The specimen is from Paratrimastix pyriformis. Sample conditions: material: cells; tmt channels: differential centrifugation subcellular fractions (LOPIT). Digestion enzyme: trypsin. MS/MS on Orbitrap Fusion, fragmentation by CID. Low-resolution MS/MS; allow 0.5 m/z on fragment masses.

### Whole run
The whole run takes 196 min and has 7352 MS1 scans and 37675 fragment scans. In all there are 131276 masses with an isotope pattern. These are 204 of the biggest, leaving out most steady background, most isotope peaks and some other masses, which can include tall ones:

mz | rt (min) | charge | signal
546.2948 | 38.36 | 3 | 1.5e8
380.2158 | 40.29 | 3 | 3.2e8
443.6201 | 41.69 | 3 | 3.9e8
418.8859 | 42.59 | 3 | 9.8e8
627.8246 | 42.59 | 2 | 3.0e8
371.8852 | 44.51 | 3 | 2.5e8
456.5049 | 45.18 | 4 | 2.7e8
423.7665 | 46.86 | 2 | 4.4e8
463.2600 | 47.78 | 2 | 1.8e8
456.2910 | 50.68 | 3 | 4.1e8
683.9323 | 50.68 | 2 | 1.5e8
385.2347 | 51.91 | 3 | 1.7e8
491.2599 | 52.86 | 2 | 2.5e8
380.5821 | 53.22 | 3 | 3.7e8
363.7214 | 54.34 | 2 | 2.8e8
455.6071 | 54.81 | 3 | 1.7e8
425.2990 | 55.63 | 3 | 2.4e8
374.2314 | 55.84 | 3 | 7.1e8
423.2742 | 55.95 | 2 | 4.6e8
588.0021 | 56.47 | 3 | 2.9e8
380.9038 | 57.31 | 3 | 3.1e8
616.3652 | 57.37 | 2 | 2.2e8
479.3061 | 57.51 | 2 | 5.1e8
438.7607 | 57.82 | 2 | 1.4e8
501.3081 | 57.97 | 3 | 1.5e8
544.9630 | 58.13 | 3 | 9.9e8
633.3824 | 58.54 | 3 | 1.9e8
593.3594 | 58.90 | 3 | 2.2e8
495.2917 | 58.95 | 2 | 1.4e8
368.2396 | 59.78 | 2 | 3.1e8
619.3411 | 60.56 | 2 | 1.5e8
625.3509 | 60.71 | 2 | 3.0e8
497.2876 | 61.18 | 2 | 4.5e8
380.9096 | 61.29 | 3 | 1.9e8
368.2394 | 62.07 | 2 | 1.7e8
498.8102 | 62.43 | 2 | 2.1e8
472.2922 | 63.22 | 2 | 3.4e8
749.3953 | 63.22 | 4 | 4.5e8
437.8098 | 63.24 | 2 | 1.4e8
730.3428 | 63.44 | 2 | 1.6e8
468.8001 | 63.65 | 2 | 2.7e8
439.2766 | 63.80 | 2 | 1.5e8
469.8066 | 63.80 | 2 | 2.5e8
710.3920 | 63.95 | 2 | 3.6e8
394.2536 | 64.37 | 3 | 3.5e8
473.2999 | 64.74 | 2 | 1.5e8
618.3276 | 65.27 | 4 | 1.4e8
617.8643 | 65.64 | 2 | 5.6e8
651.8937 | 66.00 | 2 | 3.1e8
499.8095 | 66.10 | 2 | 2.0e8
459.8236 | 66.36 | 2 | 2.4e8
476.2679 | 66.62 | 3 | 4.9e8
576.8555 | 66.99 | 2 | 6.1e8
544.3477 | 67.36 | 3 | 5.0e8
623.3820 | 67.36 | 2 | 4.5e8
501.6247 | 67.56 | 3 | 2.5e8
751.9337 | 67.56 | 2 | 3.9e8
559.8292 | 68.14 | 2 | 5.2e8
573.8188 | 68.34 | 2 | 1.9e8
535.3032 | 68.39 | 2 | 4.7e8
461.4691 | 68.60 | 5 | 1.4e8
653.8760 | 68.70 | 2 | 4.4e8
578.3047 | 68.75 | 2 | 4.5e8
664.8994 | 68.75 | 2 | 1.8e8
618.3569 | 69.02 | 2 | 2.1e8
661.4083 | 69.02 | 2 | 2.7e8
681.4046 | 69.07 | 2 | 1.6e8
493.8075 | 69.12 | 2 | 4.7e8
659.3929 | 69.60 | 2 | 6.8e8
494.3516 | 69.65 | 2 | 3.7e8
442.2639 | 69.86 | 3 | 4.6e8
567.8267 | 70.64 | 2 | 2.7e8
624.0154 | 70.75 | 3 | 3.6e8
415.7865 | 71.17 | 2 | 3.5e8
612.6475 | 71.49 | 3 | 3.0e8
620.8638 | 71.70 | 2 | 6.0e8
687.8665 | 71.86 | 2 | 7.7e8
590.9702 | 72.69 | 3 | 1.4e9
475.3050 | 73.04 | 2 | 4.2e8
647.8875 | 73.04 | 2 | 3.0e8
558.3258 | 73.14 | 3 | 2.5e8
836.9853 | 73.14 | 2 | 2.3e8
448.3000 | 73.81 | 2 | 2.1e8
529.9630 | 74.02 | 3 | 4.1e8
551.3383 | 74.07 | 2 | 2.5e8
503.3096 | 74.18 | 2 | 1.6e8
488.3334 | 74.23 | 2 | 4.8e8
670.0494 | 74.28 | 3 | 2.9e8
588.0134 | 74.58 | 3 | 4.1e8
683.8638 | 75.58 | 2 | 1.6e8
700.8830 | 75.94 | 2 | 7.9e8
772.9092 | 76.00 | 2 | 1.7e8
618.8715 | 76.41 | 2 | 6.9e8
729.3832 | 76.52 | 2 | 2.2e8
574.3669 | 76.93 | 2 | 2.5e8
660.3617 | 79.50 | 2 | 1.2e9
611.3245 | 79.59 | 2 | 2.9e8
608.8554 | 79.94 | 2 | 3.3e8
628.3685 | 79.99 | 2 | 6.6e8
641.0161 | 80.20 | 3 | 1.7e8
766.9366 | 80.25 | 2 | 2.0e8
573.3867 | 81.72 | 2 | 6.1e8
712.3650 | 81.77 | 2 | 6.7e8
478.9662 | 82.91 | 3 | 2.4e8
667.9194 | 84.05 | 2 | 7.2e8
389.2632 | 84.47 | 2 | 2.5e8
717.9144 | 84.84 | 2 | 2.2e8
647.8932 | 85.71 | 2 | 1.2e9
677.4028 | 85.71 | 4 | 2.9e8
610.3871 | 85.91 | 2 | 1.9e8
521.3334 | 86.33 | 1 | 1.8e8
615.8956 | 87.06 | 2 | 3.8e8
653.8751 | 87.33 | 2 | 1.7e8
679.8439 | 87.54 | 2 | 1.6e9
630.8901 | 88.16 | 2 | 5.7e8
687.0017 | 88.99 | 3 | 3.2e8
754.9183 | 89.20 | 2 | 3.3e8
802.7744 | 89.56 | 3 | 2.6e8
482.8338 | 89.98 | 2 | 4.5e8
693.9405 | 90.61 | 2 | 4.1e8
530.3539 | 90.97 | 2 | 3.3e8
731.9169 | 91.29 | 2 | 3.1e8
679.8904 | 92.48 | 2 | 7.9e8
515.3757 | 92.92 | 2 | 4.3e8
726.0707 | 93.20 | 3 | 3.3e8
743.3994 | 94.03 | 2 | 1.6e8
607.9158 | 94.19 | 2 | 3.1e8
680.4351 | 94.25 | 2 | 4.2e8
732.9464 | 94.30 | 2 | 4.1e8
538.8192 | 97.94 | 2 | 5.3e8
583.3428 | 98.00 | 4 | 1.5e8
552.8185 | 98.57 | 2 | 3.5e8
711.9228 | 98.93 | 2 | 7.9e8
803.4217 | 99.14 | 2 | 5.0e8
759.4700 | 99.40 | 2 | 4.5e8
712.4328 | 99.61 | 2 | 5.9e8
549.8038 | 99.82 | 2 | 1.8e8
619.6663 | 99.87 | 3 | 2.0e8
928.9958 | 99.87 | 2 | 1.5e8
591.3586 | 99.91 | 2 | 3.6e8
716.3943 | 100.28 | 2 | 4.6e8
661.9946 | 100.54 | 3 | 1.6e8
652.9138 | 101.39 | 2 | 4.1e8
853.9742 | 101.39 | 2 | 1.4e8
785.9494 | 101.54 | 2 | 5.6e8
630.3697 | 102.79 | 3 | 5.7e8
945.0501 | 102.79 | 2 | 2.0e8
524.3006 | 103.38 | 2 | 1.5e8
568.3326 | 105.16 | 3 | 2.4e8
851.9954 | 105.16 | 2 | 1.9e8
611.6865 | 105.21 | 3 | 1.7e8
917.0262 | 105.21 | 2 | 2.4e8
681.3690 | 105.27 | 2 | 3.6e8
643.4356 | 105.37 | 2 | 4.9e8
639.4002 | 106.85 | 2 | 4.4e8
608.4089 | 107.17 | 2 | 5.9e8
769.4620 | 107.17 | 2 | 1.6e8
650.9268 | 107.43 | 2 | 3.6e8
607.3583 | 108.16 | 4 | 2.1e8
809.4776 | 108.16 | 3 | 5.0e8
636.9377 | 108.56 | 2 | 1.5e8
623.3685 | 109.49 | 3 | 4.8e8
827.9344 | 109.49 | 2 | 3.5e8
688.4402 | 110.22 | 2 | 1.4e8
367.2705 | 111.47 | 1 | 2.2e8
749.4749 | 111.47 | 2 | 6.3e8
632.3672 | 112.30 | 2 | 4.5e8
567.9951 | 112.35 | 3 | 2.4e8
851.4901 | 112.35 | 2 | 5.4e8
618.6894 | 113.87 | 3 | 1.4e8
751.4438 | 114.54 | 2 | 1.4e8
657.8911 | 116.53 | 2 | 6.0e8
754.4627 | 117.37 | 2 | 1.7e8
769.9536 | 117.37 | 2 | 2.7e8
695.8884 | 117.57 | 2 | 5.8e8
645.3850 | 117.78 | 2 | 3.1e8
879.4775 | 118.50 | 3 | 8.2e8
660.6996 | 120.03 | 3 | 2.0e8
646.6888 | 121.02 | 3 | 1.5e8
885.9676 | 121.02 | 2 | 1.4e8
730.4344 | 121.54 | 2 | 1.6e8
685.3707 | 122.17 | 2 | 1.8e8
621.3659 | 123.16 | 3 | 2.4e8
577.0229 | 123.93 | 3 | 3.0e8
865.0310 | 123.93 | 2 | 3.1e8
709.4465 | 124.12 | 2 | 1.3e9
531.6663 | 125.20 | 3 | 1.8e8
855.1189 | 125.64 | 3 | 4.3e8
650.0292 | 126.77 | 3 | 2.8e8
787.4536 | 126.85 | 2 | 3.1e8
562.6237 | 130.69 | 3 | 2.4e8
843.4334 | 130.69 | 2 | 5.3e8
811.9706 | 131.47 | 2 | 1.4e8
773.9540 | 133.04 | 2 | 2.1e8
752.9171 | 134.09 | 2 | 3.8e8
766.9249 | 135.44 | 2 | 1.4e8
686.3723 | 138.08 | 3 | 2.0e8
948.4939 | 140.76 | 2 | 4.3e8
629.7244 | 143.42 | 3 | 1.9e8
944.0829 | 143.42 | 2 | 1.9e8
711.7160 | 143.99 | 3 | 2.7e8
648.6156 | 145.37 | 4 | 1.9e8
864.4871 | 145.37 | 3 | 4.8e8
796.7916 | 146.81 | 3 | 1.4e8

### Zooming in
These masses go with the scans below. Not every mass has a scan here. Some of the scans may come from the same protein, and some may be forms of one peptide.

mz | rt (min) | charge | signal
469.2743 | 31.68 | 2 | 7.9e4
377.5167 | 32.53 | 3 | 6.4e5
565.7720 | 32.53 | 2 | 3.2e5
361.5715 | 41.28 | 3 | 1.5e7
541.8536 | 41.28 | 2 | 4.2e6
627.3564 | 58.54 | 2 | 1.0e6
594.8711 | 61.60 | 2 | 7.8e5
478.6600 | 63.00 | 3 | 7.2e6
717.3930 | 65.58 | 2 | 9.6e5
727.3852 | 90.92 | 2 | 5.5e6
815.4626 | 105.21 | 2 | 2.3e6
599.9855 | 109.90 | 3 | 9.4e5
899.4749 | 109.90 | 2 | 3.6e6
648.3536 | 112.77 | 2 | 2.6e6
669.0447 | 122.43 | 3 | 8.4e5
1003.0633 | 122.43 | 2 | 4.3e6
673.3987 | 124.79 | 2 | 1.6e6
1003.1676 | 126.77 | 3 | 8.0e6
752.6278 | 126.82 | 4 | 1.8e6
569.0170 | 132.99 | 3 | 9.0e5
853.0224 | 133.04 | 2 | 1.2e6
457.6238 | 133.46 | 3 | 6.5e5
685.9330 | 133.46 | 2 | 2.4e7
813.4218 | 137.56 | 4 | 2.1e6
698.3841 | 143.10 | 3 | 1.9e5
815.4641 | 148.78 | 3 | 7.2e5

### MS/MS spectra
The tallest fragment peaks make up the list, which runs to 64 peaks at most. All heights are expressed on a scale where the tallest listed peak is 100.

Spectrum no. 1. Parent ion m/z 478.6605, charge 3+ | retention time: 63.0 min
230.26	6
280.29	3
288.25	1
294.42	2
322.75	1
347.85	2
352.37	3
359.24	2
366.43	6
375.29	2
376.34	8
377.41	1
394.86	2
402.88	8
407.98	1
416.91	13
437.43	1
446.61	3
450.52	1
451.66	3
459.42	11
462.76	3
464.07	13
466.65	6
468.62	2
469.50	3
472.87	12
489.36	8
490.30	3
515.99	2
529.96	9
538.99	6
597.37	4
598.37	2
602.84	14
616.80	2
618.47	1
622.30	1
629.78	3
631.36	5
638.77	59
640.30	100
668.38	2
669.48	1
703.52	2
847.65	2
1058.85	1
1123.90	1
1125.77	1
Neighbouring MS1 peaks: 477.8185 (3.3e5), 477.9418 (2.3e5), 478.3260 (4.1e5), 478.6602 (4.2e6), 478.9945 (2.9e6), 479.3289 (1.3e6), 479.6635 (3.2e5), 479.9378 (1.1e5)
Peptide: (+229.16)-K(+229.16)GSTLLK(+229.16)
Estimated confidence: 99%
Source protein: PH domain-containing protein (PAPYR_4931, A0ABQ8UIS6)
Fragment assignments: y4^2 = 352.37, y1-17 = 359.24, b3^2 = 366.43, y1 = 376.34, y1 M+1 = 377.41, b4^2 = 416.91, precursor-18^3 = 472.87, y2 = 489.36, y2 M+1 = 490.30, b6^2 = 529.96, y3 = 602.84, y6 = 847.65

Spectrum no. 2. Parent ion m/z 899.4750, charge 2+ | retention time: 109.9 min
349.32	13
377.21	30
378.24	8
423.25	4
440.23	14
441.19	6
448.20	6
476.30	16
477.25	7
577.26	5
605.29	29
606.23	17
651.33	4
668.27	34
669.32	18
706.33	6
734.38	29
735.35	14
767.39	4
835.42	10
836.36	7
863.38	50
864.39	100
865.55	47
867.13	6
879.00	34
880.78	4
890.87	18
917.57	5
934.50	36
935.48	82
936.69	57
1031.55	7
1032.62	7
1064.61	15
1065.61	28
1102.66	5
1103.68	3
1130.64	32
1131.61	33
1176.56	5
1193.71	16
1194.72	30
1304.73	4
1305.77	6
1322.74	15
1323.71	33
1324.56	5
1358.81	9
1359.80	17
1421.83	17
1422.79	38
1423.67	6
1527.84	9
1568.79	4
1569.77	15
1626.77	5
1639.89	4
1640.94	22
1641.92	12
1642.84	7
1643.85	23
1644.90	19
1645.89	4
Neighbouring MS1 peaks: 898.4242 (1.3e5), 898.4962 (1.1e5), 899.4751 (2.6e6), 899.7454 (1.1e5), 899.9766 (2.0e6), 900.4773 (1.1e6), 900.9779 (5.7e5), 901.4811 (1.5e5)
Peptide: (+229.16)-FVEEEAPVPMPAPR
Estimated confidence: 99%
Source protein: PH domain-containing protein (PAPYR_4931, A0ABQ8UIS6)
Fragment assignments: a1 = 349.32, b1 = 377.21, b1 M+1 = 378.24, y4-17 = 423.25, y4 = 440.23, a2 = 448.20, b2 = 476.30, a3 = 577.26, b3 = 605.29, y6-17 = 651.33, y6 = 668.27, y6 M+1 = 669.32, a4 = 706.33, b4 = 734.38, b4 M+1 = 735.35, y7 = 767.39, a5 = 835.42, b5 = 863.38, y8 = 864.39, y8 M+1 = 865.55, y9-18 = 917.57, b6 = 934.50, y9 = 935.48, b7 = 1031.55, y10 = 1064.61, a8 = 1102.66, b8 = 1130.64, y11-17 = 1176.56, y11 = 1193.71, y12-18 = 1304.73, y12 = 1322.74, y13 = 1421.83

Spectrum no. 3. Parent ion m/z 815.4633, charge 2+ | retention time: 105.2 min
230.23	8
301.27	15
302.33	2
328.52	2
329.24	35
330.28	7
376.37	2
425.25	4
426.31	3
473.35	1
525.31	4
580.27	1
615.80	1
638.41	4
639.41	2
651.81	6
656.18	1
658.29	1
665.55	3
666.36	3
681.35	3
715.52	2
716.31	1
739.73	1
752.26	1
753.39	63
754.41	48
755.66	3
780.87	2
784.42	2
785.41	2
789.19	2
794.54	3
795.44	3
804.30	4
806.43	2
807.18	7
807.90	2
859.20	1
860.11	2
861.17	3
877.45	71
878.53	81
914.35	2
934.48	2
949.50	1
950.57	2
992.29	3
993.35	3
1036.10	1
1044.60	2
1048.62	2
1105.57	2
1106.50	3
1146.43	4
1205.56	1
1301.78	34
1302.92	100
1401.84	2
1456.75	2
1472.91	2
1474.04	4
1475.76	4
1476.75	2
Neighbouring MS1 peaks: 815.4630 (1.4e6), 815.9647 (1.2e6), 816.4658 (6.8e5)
Peptide: (+229.16)-VPVLDPVTNQYR
Estimated confidence: 99%
Source protein: Tubby protein (PAPYR_6549, A0ABQ8UF63)
Fragment assignments: a1 = 301.27, b1 = 329.24, b2 = 426.31, b3 = 525.31, y4 = 580.27, b4 = 638.41, b4 M+1 = 639.41, y5 = 681.35, b5 = 753.39, y7 = 877.45, y11 = 1301.78

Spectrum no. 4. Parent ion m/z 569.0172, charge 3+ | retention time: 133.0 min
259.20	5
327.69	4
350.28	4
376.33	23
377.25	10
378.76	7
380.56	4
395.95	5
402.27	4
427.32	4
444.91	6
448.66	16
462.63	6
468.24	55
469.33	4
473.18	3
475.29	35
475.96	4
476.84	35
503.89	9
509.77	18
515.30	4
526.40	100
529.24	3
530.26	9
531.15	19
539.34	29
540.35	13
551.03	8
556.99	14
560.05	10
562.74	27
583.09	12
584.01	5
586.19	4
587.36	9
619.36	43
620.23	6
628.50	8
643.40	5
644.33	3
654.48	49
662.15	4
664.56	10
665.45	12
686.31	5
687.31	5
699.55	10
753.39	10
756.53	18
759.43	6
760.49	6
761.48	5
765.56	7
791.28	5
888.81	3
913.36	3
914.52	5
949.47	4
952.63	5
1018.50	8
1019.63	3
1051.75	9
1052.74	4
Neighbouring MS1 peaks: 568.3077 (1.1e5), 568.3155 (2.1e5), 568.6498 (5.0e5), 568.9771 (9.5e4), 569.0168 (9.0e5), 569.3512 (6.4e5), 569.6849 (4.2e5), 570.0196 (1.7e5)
Peptide: (+229.16)-SLVVAGPVVWPPVR
Estimated confidence: 99%
Source protein: DNA2/NAM7 helicase helicase domain-containing protein (PAPYR_4794, A0ABQ8UPK2)
Fragment assignments: a2 = 402.27, y4 = 468.24, y4 M+1 = 469.33, y8^2 = 475.29, b8^2 = 476.84, y9^2 = 503.89, b9^2 = 526.40, y10^2 = 539.34, b10^2 = 619.36, b4 = 628.50, y5 = 654.48, b5 = 699.55, y6 = 753.39, b6 = 756.53, b8 = 952.63, b9 = 1051.75, b9 M+1 = 1052.74

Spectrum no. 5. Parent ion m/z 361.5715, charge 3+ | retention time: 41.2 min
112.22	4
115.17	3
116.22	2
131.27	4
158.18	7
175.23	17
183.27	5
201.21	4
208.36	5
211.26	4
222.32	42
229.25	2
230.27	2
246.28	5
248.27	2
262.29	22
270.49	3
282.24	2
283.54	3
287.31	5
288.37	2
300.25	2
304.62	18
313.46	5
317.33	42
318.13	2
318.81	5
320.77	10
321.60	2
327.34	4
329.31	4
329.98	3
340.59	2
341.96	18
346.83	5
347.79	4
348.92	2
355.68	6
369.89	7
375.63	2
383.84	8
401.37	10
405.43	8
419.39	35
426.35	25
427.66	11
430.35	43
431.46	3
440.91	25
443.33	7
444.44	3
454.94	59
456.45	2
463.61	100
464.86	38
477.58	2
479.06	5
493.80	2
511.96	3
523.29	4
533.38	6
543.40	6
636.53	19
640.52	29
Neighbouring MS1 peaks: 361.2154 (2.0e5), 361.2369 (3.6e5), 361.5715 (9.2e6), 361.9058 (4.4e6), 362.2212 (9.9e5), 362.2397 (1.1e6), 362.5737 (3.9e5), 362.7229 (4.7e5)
Peptide: (+229.16)-GRPLIAAR
Estimated confidence: 99%
Source protein: PH domain-containing protein (PAPYR_4931, A0ABQ8UIS6)
Fragment assignments: y1-17 = 158.18, y1 = 175.23, b2^2 = 222.32, y2-17 = 229.25, y2 = 246.28, b1 = 287.31, y3 = 317.33, y6^2 = 320.77, b4^2 = 327.34, b5^2 = 383.84, b6^2 = 419.39, b2-17 = 426.35, y4 = 430.35, y4 M+1 = 431.46, b2 = 443.33, b7^2 = 454.94, y5 = 543.40, b4-17 = 636.53, y6 = 640.52

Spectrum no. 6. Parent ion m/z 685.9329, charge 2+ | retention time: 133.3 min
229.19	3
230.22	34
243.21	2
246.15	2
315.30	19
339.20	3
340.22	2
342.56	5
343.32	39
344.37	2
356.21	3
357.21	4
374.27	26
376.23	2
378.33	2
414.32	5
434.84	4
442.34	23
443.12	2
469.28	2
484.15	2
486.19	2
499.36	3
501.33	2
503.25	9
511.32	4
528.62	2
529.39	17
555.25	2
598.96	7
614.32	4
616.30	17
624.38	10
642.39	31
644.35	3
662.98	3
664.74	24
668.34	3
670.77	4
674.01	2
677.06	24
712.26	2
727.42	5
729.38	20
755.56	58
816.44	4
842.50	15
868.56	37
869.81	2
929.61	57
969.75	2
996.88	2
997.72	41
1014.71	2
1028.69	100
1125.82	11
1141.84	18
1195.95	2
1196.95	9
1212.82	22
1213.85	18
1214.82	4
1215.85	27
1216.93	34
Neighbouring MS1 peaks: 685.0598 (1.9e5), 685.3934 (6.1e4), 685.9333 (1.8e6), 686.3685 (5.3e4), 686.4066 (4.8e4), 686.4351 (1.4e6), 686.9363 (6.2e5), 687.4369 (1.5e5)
Peptide: (+229.16)-IVSLLLEQAR
Estimated confidence: 99%
Source protein: PH domain-containing protein (PAPYR_4931, A0ABQ8UIS6)
Fragment assignments: y2-17 = 229.19, y2 = 246.15, a1 = 315.30, b1 = 343.32, y3-17 = 357.21, y3 = 374.27, a2 = 414.32, b2 = 442.34, y4-17 = 486.19, y4 = 503.25, b3-18 = 511.32, b3 = 529.39, y5 = 616.30, b4-18 = 624.38, b4 = 642.39, precursor-18^2 = 677.06, y6 = 729.38, b5 = 755.56, y7 = 842.50, b6 = 868.56, y8 = 929.61, a7 = 969.75, b7 = 997.72, y9 = 1028.69, b8 = 1125.82, b9 = 1196.95

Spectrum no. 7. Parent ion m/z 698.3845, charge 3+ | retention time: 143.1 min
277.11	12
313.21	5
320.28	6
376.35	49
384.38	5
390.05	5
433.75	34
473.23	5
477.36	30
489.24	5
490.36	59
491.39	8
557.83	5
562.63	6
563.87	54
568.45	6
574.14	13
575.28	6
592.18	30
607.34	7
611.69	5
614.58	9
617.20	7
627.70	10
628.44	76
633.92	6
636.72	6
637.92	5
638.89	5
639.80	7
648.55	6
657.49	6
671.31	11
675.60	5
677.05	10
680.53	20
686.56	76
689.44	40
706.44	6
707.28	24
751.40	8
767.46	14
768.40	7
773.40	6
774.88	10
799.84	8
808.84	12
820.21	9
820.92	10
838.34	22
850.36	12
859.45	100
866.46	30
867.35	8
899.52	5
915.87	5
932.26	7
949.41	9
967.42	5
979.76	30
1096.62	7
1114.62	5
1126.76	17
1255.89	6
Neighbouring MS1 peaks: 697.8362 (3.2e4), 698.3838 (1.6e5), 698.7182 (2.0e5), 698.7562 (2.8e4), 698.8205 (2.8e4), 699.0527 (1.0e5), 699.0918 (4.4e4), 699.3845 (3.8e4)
Peptide: (+229.16)-LGPAAQVLFEMDDTK(+229.16)
Estimated confidence: 99%
Source protein: PH domain-containing protein (PAPYR_4931, A0ABQ8UIS6)
Fragment assignments: y1 = 376.35, b7^2 = 433.75, y2 = 477.36, b8^2 = 490.36, y7^2 = 557.83, b9^2 = 563.87, b4 = 568.45, y3 = 592.18, y8^2 = 614.58, b10^2 = 628.44, y4-18 = 689.44, y4 = 707.28, b12^2 = 751.40, b6 = 767.46, b6 M+1 = 768.40, b13-18^2 = 799.84, b13^2 = 808.84, y5 = 838.34, b14-18^2 = 850.36, b14^2 = 859.45, b7 = 866.46, b7 M+1 = 867.35, y6-18 = 949.41, y6 = 967.42, b8 = 979.76, y7 = 1114.62, b9 = 1126.76, b10 = 1255.89

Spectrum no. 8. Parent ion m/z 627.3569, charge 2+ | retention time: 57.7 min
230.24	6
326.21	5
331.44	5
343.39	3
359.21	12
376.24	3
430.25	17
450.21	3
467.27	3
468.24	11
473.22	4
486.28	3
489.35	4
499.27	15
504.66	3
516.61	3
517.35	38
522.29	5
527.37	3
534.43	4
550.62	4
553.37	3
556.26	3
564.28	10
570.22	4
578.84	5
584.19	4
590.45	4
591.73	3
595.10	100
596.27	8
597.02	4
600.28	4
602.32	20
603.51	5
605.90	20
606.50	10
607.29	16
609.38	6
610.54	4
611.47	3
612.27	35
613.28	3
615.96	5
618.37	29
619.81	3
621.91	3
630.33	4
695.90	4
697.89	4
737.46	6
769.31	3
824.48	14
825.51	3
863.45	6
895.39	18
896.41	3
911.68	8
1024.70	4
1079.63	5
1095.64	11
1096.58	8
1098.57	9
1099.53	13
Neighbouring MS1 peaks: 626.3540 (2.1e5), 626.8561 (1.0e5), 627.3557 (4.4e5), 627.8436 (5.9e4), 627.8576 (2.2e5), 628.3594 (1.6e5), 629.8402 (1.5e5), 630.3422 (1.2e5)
Peptide: (+229.16)-EASIPPSPAR
Estimated confidence: 99%
Source protein: PH domain-containing protein (PAPYR_4931, A0ABQ8UIS6)
Fragment assignments: y3-17 = 326.21, b1 = 359.21, y4 or b2 = 430.25, a3 = 489.35, b3-18 = 499.27, b3 = 517.35, y5 = 527.37, a4 = 602.32, y6-17 = 607.29, b4-18 = 612.27, b4-18 M+1 = 613.28, precursor-18^2 = 618.37, b4 = 630.33, y7 = 737.46, y8 or b6 = 824.48, y9 = 895.39, y9 M+1 = 896.41, b7 = 911.68, b9 = 1079.63

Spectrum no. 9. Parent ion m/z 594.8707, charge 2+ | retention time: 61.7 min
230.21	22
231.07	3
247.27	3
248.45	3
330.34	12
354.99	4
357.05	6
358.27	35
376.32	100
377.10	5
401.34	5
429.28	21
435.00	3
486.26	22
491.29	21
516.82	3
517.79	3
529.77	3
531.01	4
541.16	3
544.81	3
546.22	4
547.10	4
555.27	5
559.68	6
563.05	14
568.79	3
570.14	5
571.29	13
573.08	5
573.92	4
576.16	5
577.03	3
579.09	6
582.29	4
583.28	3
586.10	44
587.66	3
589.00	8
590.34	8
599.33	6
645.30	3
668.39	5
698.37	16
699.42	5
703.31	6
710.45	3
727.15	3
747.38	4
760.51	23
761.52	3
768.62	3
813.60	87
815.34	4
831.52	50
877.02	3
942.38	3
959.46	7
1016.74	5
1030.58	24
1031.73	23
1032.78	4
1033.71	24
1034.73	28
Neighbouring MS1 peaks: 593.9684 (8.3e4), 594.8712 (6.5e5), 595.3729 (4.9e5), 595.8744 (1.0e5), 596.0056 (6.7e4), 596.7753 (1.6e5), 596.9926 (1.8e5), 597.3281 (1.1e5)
Peptide: (+229.16)-QAGIVDK(+229.16)
Estimated confidence: 99%
Source protein: Vacuolar protein sorting-associated protein vps13 (PAPYR_9287, A0ABQ8UCD0)
Fragment assignments: a1 = 330.34, b1 = 358.27, y1 = 376.32, a2 = 401.34, b2 = 429.28, b3 = 486.26, y2 = 491.29, b4-17 = 582.29, precursor-18^2 = 586.10, y3 = 590.34, b4 = 599.33, b5 = 698.37, b5 M+1 = 699.42, y5 = 760.51, y5 M+1 = 761.52, b6 = 813.60, y6 = 831.52

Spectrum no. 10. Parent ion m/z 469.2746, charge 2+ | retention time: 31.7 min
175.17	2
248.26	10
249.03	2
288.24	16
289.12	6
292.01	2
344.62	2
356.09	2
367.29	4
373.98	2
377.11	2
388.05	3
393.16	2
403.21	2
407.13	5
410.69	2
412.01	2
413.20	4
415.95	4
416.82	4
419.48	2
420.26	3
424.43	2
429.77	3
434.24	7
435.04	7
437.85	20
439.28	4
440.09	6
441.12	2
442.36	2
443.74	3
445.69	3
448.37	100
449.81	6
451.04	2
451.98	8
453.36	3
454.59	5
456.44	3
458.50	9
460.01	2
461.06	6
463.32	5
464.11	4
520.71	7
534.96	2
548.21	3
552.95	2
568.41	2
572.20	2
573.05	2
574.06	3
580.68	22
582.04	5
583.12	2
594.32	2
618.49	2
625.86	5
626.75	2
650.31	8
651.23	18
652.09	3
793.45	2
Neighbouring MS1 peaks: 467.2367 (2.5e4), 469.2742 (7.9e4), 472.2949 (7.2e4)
Peptide: no peptide assigned

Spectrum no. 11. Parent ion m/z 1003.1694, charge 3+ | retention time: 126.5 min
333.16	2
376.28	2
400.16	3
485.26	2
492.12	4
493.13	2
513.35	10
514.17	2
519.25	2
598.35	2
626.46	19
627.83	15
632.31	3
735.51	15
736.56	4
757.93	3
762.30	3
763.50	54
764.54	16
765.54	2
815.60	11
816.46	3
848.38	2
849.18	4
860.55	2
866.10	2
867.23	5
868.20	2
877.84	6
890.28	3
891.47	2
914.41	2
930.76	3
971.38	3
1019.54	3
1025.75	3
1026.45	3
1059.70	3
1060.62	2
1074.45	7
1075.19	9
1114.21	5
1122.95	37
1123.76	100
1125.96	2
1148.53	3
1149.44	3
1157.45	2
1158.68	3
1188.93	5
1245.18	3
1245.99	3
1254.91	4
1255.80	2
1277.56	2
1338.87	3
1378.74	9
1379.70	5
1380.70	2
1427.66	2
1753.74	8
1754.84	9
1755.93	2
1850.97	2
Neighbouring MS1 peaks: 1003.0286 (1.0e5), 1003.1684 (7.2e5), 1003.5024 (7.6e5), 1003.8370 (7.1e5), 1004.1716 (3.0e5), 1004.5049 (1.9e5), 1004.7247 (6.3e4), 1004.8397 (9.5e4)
Peptide: (+229.16)-LGLLHPPPAEPYDTEEEEELWASR
Estimated confidence: 99%
Source protein: PH domain-containing protein (PAPYR_4931, A0ABQ8UIS6)
Fragment assignments: y3 = 333.16, b2 = 400.16, b3 = 513.35, b3 M+1 = 514.17, y4 = 519.25, b4 = 626.46, b10^2 = 627.83, y5 = 632.31, a5 = 735.51, b12^2 = 757.93, b5 = 763.50, b5 M+1 = 764.54, b13^2 = 815.60, b6 = 860.55, b14^2 = 866.10, y14^2 = 877.84, b15^2 = 930.76, y8 = 1019.54, b17^2 = 1059.70, y18^2 = 1074.45, y19^2 = 1122.95, y9 = 1148.53, b20^2 = 1245.18, y10 = 1277.56, y11 = 1378.74, y11 M+1 = 1379.70, y14 = 1753.74, y14 M+1 = 1754.84

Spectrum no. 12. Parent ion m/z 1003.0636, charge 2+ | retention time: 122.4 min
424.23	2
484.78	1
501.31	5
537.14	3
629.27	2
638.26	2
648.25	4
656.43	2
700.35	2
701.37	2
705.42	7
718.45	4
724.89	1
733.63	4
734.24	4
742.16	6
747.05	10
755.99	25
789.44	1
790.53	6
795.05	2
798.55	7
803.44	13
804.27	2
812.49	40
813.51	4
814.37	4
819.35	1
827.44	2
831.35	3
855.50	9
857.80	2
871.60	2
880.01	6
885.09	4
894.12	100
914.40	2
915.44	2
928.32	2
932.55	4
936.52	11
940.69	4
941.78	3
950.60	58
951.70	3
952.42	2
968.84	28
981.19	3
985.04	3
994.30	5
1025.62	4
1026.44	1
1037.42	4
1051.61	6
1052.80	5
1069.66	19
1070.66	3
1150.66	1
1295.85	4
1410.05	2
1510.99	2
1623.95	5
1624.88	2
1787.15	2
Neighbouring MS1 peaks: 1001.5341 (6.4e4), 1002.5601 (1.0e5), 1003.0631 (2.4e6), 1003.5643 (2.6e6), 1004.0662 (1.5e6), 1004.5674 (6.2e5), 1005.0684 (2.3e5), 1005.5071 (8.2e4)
Peptide: (+229.16)-RDQLIITPENTIYIS
Estimated confidence: 99%
Source protein: PH domain-containing protein (PAPYR_4931, A0ABQ8UIS6)
Fragment assignments: b2 = 501.31, b10^2 = 705.42, b11-18^2 = 747.05, b11^2 = 755.99, b12-18^2 = 803.44, b12^2 = 812.49, b5 = 855.50, b13^2 = 894.12, y8 = 936.52, a6 = 940.69, b6-18 = 950.60, b6 = 968.84, precursor-18^2 = 994.30, y9 = 1037.42, b7-18 = 1051.61, b7-18 M+1 = 1052.80, b7 = 1069.66, b7 M+1 = 1070.66, b9 = 1295.85, b11 = 1510.99, b12 = 1623.95, b12 M+1 = 1624.88

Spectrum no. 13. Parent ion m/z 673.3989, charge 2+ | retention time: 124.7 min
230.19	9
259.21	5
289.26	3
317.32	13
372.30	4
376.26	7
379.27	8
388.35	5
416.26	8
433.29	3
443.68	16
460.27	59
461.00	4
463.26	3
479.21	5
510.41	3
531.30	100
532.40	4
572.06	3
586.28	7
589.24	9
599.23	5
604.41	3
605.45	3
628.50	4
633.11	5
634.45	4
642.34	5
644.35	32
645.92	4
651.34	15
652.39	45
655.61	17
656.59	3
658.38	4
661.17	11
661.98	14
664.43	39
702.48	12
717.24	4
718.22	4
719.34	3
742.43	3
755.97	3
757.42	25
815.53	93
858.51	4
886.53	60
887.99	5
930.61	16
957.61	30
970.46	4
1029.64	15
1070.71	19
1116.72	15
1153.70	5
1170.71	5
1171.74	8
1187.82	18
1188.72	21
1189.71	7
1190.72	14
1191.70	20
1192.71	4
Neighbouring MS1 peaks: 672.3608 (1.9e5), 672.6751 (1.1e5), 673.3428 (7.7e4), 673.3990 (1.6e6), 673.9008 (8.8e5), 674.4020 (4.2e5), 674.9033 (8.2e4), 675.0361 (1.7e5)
Peptide: (+229.16)-SVDIIEALTR
Estimated confidence: 99%
Source protein: Uncharacterized protein (PAPYR_10568, A0ABQ8U9W2)
Fragment assignments: y2-17 = 259.21, a1 = 289.26, b1 = 317.32, y3-17 = 372.30, a2 = 388.35, b2 = 416.26, y4 = 460.27, b3 = 531.30, b3 M+1 = 532.40, y5 = 589.24, b4 = 644.35, precursor-18^2 = 664.43, y6 = 702.48, b5 = 757.42, y7 = 815.53, a6 = 858.51, b6 = 886.53, y8 = 930.61, b7 = 957.61, y9 = 1029.64, b8 = 1070.71, b9-18 = 1153.70, b9 = 1171.74

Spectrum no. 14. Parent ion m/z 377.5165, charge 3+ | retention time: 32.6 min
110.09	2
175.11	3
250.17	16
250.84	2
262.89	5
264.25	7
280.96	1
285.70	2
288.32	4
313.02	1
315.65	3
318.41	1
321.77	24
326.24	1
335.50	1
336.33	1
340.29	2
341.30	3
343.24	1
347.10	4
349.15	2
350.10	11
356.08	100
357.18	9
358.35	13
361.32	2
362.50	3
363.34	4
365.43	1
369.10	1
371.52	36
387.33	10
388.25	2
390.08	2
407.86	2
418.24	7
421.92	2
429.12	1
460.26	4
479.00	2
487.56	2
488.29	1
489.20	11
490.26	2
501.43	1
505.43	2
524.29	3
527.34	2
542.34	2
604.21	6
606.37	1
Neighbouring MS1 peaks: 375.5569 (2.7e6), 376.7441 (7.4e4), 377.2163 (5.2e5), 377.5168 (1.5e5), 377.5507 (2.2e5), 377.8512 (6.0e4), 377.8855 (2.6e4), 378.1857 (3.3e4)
Peptide: (+229.16)-C(+57.02)HDAGWR
Estimated confidence: 99%
Source protein: PH domain-containing protein (PAPYR_4931, A0ABQ8UIS6)
Fragment assignments: y1 = 175.11, b3^2 = 321.77, y2 = 361.32, b1 = 390.08, y3 = 418.24, y4 = 489.20, y4 M+1 = 490.26, b2 = 527.34, y5 = 604.21

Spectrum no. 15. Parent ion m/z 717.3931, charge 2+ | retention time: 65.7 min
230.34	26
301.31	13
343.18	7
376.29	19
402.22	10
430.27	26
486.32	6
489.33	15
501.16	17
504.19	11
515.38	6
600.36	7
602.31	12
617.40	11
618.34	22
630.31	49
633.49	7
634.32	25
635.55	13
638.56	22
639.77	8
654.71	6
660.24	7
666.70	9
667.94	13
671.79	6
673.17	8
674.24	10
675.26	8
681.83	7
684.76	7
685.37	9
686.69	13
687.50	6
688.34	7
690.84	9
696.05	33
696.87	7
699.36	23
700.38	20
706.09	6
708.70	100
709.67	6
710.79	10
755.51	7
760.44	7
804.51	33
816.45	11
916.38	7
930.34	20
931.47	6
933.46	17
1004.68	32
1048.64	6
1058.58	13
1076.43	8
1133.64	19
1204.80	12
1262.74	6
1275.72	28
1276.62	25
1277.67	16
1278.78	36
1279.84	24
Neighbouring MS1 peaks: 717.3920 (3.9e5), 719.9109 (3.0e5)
Peptide: (+229.16)-AEAEWNQK(+229.16)
Estimated confidence: 99%
Source protein: Vacuolar protein sorting-associated protein vps13 (PAPYR_9287, A0ABQ8UCD0)
Fragment assignments: b1 = 301.31, y1 = 376.29, a2 = 402.22, b2 = 430.27, y2-18 = 486.32, b3 = 501.16, y2 = 504.19, y3-18 = 600.36, a4 = 602.31, y3 = 618.34, b4 = 630.31, precursor-18^2 = 708.70, y4 = 804.51, b5 = 816.45, y5-17 = 916.38, b6 = 930.34, b6 M+1 = 931.47, y5 = 933.46, y6 = 1004.68, b7 = 1058.58, y7 = 1133.64

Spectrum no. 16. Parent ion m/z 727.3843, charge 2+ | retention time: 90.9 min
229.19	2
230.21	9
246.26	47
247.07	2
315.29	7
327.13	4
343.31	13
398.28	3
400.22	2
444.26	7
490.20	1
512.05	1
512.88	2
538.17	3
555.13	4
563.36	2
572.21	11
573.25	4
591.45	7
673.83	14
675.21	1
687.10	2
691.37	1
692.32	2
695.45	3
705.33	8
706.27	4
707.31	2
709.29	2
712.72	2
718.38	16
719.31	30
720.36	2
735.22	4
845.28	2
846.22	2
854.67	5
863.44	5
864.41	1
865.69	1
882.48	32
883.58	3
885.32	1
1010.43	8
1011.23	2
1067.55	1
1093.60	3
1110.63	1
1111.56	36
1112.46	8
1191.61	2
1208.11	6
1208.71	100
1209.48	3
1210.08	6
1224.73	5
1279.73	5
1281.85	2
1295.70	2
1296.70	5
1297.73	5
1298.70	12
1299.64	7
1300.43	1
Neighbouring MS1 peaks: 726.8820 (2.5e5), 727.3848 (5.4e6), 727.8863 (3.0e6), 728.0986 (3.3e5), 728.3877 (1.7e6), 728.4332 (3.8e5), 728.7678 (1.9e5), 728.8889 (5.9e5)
Peptide: (+229.16)-ITFQYPNDAR
Estimated confidence: 99%
Source protein: DNA2/NAM7 helicase helicase domain-containing protein (PAPYR_4794, A0ABQ8UPK2)
Fragment assignments: y2-17 = 229.19, y2 = 246.26, a1 = 315.29, b1 = 343.31, b2 = 444.26, y5 = 572.21, b3 = 591.45, y6 = 735.22, y7 = 863.44, b5 = 882.48, b5 M+1 = 883.58, y8 = 1010.43, y8 M+1 = 1011.23, y9 = 1111.56, y9 M+1 = 1112.46, b8-17 = 1191.61, b8 = 1208.71, b9 = 1279.73

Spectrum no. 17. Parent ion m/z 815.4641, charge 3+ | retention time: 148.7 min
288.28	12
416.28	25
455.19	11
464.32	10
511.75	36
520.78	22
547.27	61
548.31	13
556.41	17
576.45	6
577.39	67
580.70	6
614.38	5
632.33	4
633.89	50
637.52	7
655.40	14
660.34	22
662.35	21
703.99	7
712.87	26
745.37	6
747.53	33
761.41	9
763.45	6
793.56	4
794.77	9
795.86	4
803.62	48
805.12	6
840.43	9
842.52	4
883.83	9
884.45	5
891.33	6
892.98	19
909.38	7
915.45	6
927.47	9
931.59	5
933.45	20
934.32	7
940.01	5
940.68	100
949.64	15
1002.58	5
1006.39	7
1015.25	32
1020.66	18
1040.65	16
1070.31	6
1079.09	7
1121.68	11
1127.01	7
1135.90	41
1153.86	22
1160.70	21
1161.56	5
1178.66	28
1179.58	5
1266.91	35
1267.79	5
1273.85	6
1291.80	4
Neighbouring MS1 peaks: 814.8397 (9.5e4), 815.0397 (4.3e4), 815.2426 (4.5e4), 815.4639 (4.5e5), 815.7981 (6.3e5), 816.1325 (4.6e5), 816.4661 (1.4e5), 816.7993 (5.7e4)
Peptide: (+229.16)-GVAVVGQSLLIGTSDGTLMQLR
Estimated confidence: 99%
Source protein: Uncharacterized protein (PAPYR_9237, A0ABQ8U8W0)
Fragment assignments: y2 = 288.28, y3 = 416.28, b8^2 = 464.32, y4 = 547.27, y4 M+1 = 548.31, b4 = 556.41, b10^2 = 577.39, b11^2 = 633.89, b5 = 655.40, y5 = 660.34, b12^2 = 662.35, b13-18^2 = 703.99, b13^2 = 712.87, b14-18^2 = 747.53, y6 = 761.41, b15-18^2 = 805.12, b7 = 840.43, b16^2 = 842.52, b17^2 = 892.98, y8-18 = 915.45, b8 = 927.47, y8 = 933.45, y8 M+1 = 934.32, b18-18^2 = 940.68, b18^2 = 949.64, y9-18 = 1002.58, b19^2 = 1015.25, y9 = 1020.66, b9 = 1040.65, b20-18^2 = 1070.31, b20^2 = 1079.09, y10 = 1121.68, b21^2 = 1135.90, b10 = 1153.86, y11 = 1178.66, y11 M+1 = 1179.58, b11 = 1266.91, b11 M+1 = 1267.79, y12 = 1291.80

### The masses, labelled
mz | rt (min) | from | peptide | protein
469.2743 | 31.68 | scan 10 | unassigned | -
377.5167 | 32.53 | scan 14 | (+229.16)-C(+57.02)HDAGWR | PH domain-containing protein (A0ABQ8UIS6)
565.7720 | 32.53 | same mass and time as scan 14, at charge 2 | (+229.16)-C(+57.02)HDAGWR | PH domain-containing protein (A0ABQ8UIS6)
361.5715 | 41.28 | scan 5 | (+229.16)-GRPLIAAR | PH domain-containing protein (A0ABQ8UIS6)
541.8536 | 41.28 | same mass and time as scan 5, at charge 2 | (+229.16)-GRPLIAAR | PH domain-containing protein (A0ABQ8UIS6)
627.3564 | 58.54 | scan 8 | (+229.16)-EASIPPSPAR | PH domain-containing protein (A0ABQ8UIS6)
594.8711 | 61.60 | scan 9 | (+229.16)-QAGIVDK(+229.16) | Vacuolar protein sorting-associated protein vps13 (A0ABQ8UCD0)
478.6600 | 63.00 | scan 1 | (+229.16)-K(+229.16)GSTLLK(+229.16) | PH domain-containing protein (A0ABQ8UIS6)
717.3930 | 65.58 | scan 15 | (+229.16)-AEAEWNQK(+229.16) | Vacuolar protein sorting-associated protein vps13 (A0ABQ8UCD0)
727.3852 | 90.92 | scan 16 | (+229.16)-ITFQYPNDAR | DNA2/NAM7 helicase helicase domain-containing protein (A0ABQ8UPK2)
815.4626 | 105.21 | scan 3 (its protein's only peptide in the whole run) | (+229.16)-VPVLDPVTNQYR | Tubby protein (A0ABQ8UF63) (rests on one peptide)
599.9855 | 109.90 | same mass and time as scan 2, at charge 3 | (+229.16)-FVEEEAPVPMPAPR | PH domain-containing protein (A0ABQ8UIS6)
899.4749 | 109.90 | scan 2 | (+229.16)-FVEEEAPVPMPAPR | PH domain-containing protein (A0ABQ8UIS6)
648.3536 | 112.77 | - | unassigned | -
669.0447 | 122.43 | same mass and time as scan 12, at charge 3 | (+229.16)-RDQLIITPENTIYIS | PH domain-containing protein (A0ABQ8UIS6)
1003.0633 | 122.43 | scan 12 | (+229.16)-RDQLIITPENTIYIS | PH domain-containing protein (A0ABQ8UIS6)
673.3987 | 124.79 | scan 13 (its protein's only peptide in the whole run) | (+229.16)-SVDIIEALTR | Uncharacterized protein (A0ABQ8U9W2) (rests on one peptide)
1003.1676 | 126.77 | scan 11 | (+229.16)-LGLLHPPPAEPYDTEEEEELWASR | PH domain-containing protein (A0ABQ8UIS6)
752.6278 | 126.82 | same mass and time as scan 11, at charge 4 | (+229.16)-LGLLHPPPAEPYDTEEEEELWASR | PH domain-containing protein (A0ABQ8UIS6)
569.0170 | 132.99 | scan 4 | (+229.16)-SLVVAGPVVWPPVR | DNA2/NAM7 helicase helicase domain-containing protein (A0ABQ8UPK2)
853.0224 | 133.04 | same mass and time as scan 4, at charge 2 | (+229.16)-SLVVAGPVVWPPVR | DNA2/NAM7 helicase helicase domain-containing protein (A0ABQ8UPK2)
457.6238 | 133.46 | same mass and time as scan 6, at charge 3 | (+229.16)-IVSLLLEQAR | PH domain-containing protein (A0ABQ8UIS6)
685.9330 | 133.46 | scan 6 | (+229.16)-IVSLLLEQAR | PH domain-containing protein (A0ABQ8UIS6)
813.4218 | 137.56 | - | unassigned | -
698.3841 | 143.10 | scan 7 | (+229.16)-LGPAAQVLFEMDDTK(+229.16) | PH domain-containing protein (A0ABQ8UIS6)
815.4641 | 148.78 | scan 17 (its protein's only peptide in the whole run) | (+229.16)-GVAVVGQSLLIGTSDGTLMQLR | Uncharacterized protein (A0ABQ8U8W0) (rests on one peptide)

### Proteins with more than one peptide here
- Scans 1, 2, 5, 6, 7, 8, 11, 12 and 14: 9 peptides of PH domain-containing protein (PAPYR_4931, A0ABQ8UIS6). These scans cover residues 24-30, 57-71, 78-92, 190-199, 214-223, 303-310, 460-483, 493-506 and 515-521 of its 525 residues.
- Scans 4 and 16: 2 peptides of DNA2/NAM7 helicase helicase domain-containing protein (PAPYR_4794, A0ABQ8UPK2). These scans cover residues 222-231 and 248-261 of its 426 residues.
- Scans 9 and 15: 2 peptides of Vacuolar protein sorting-associated protein vps13 (PAPYR_9287, A0ABQ8UCD0). These scans cover residues 436-443 and 578-584 of its 2165 residues.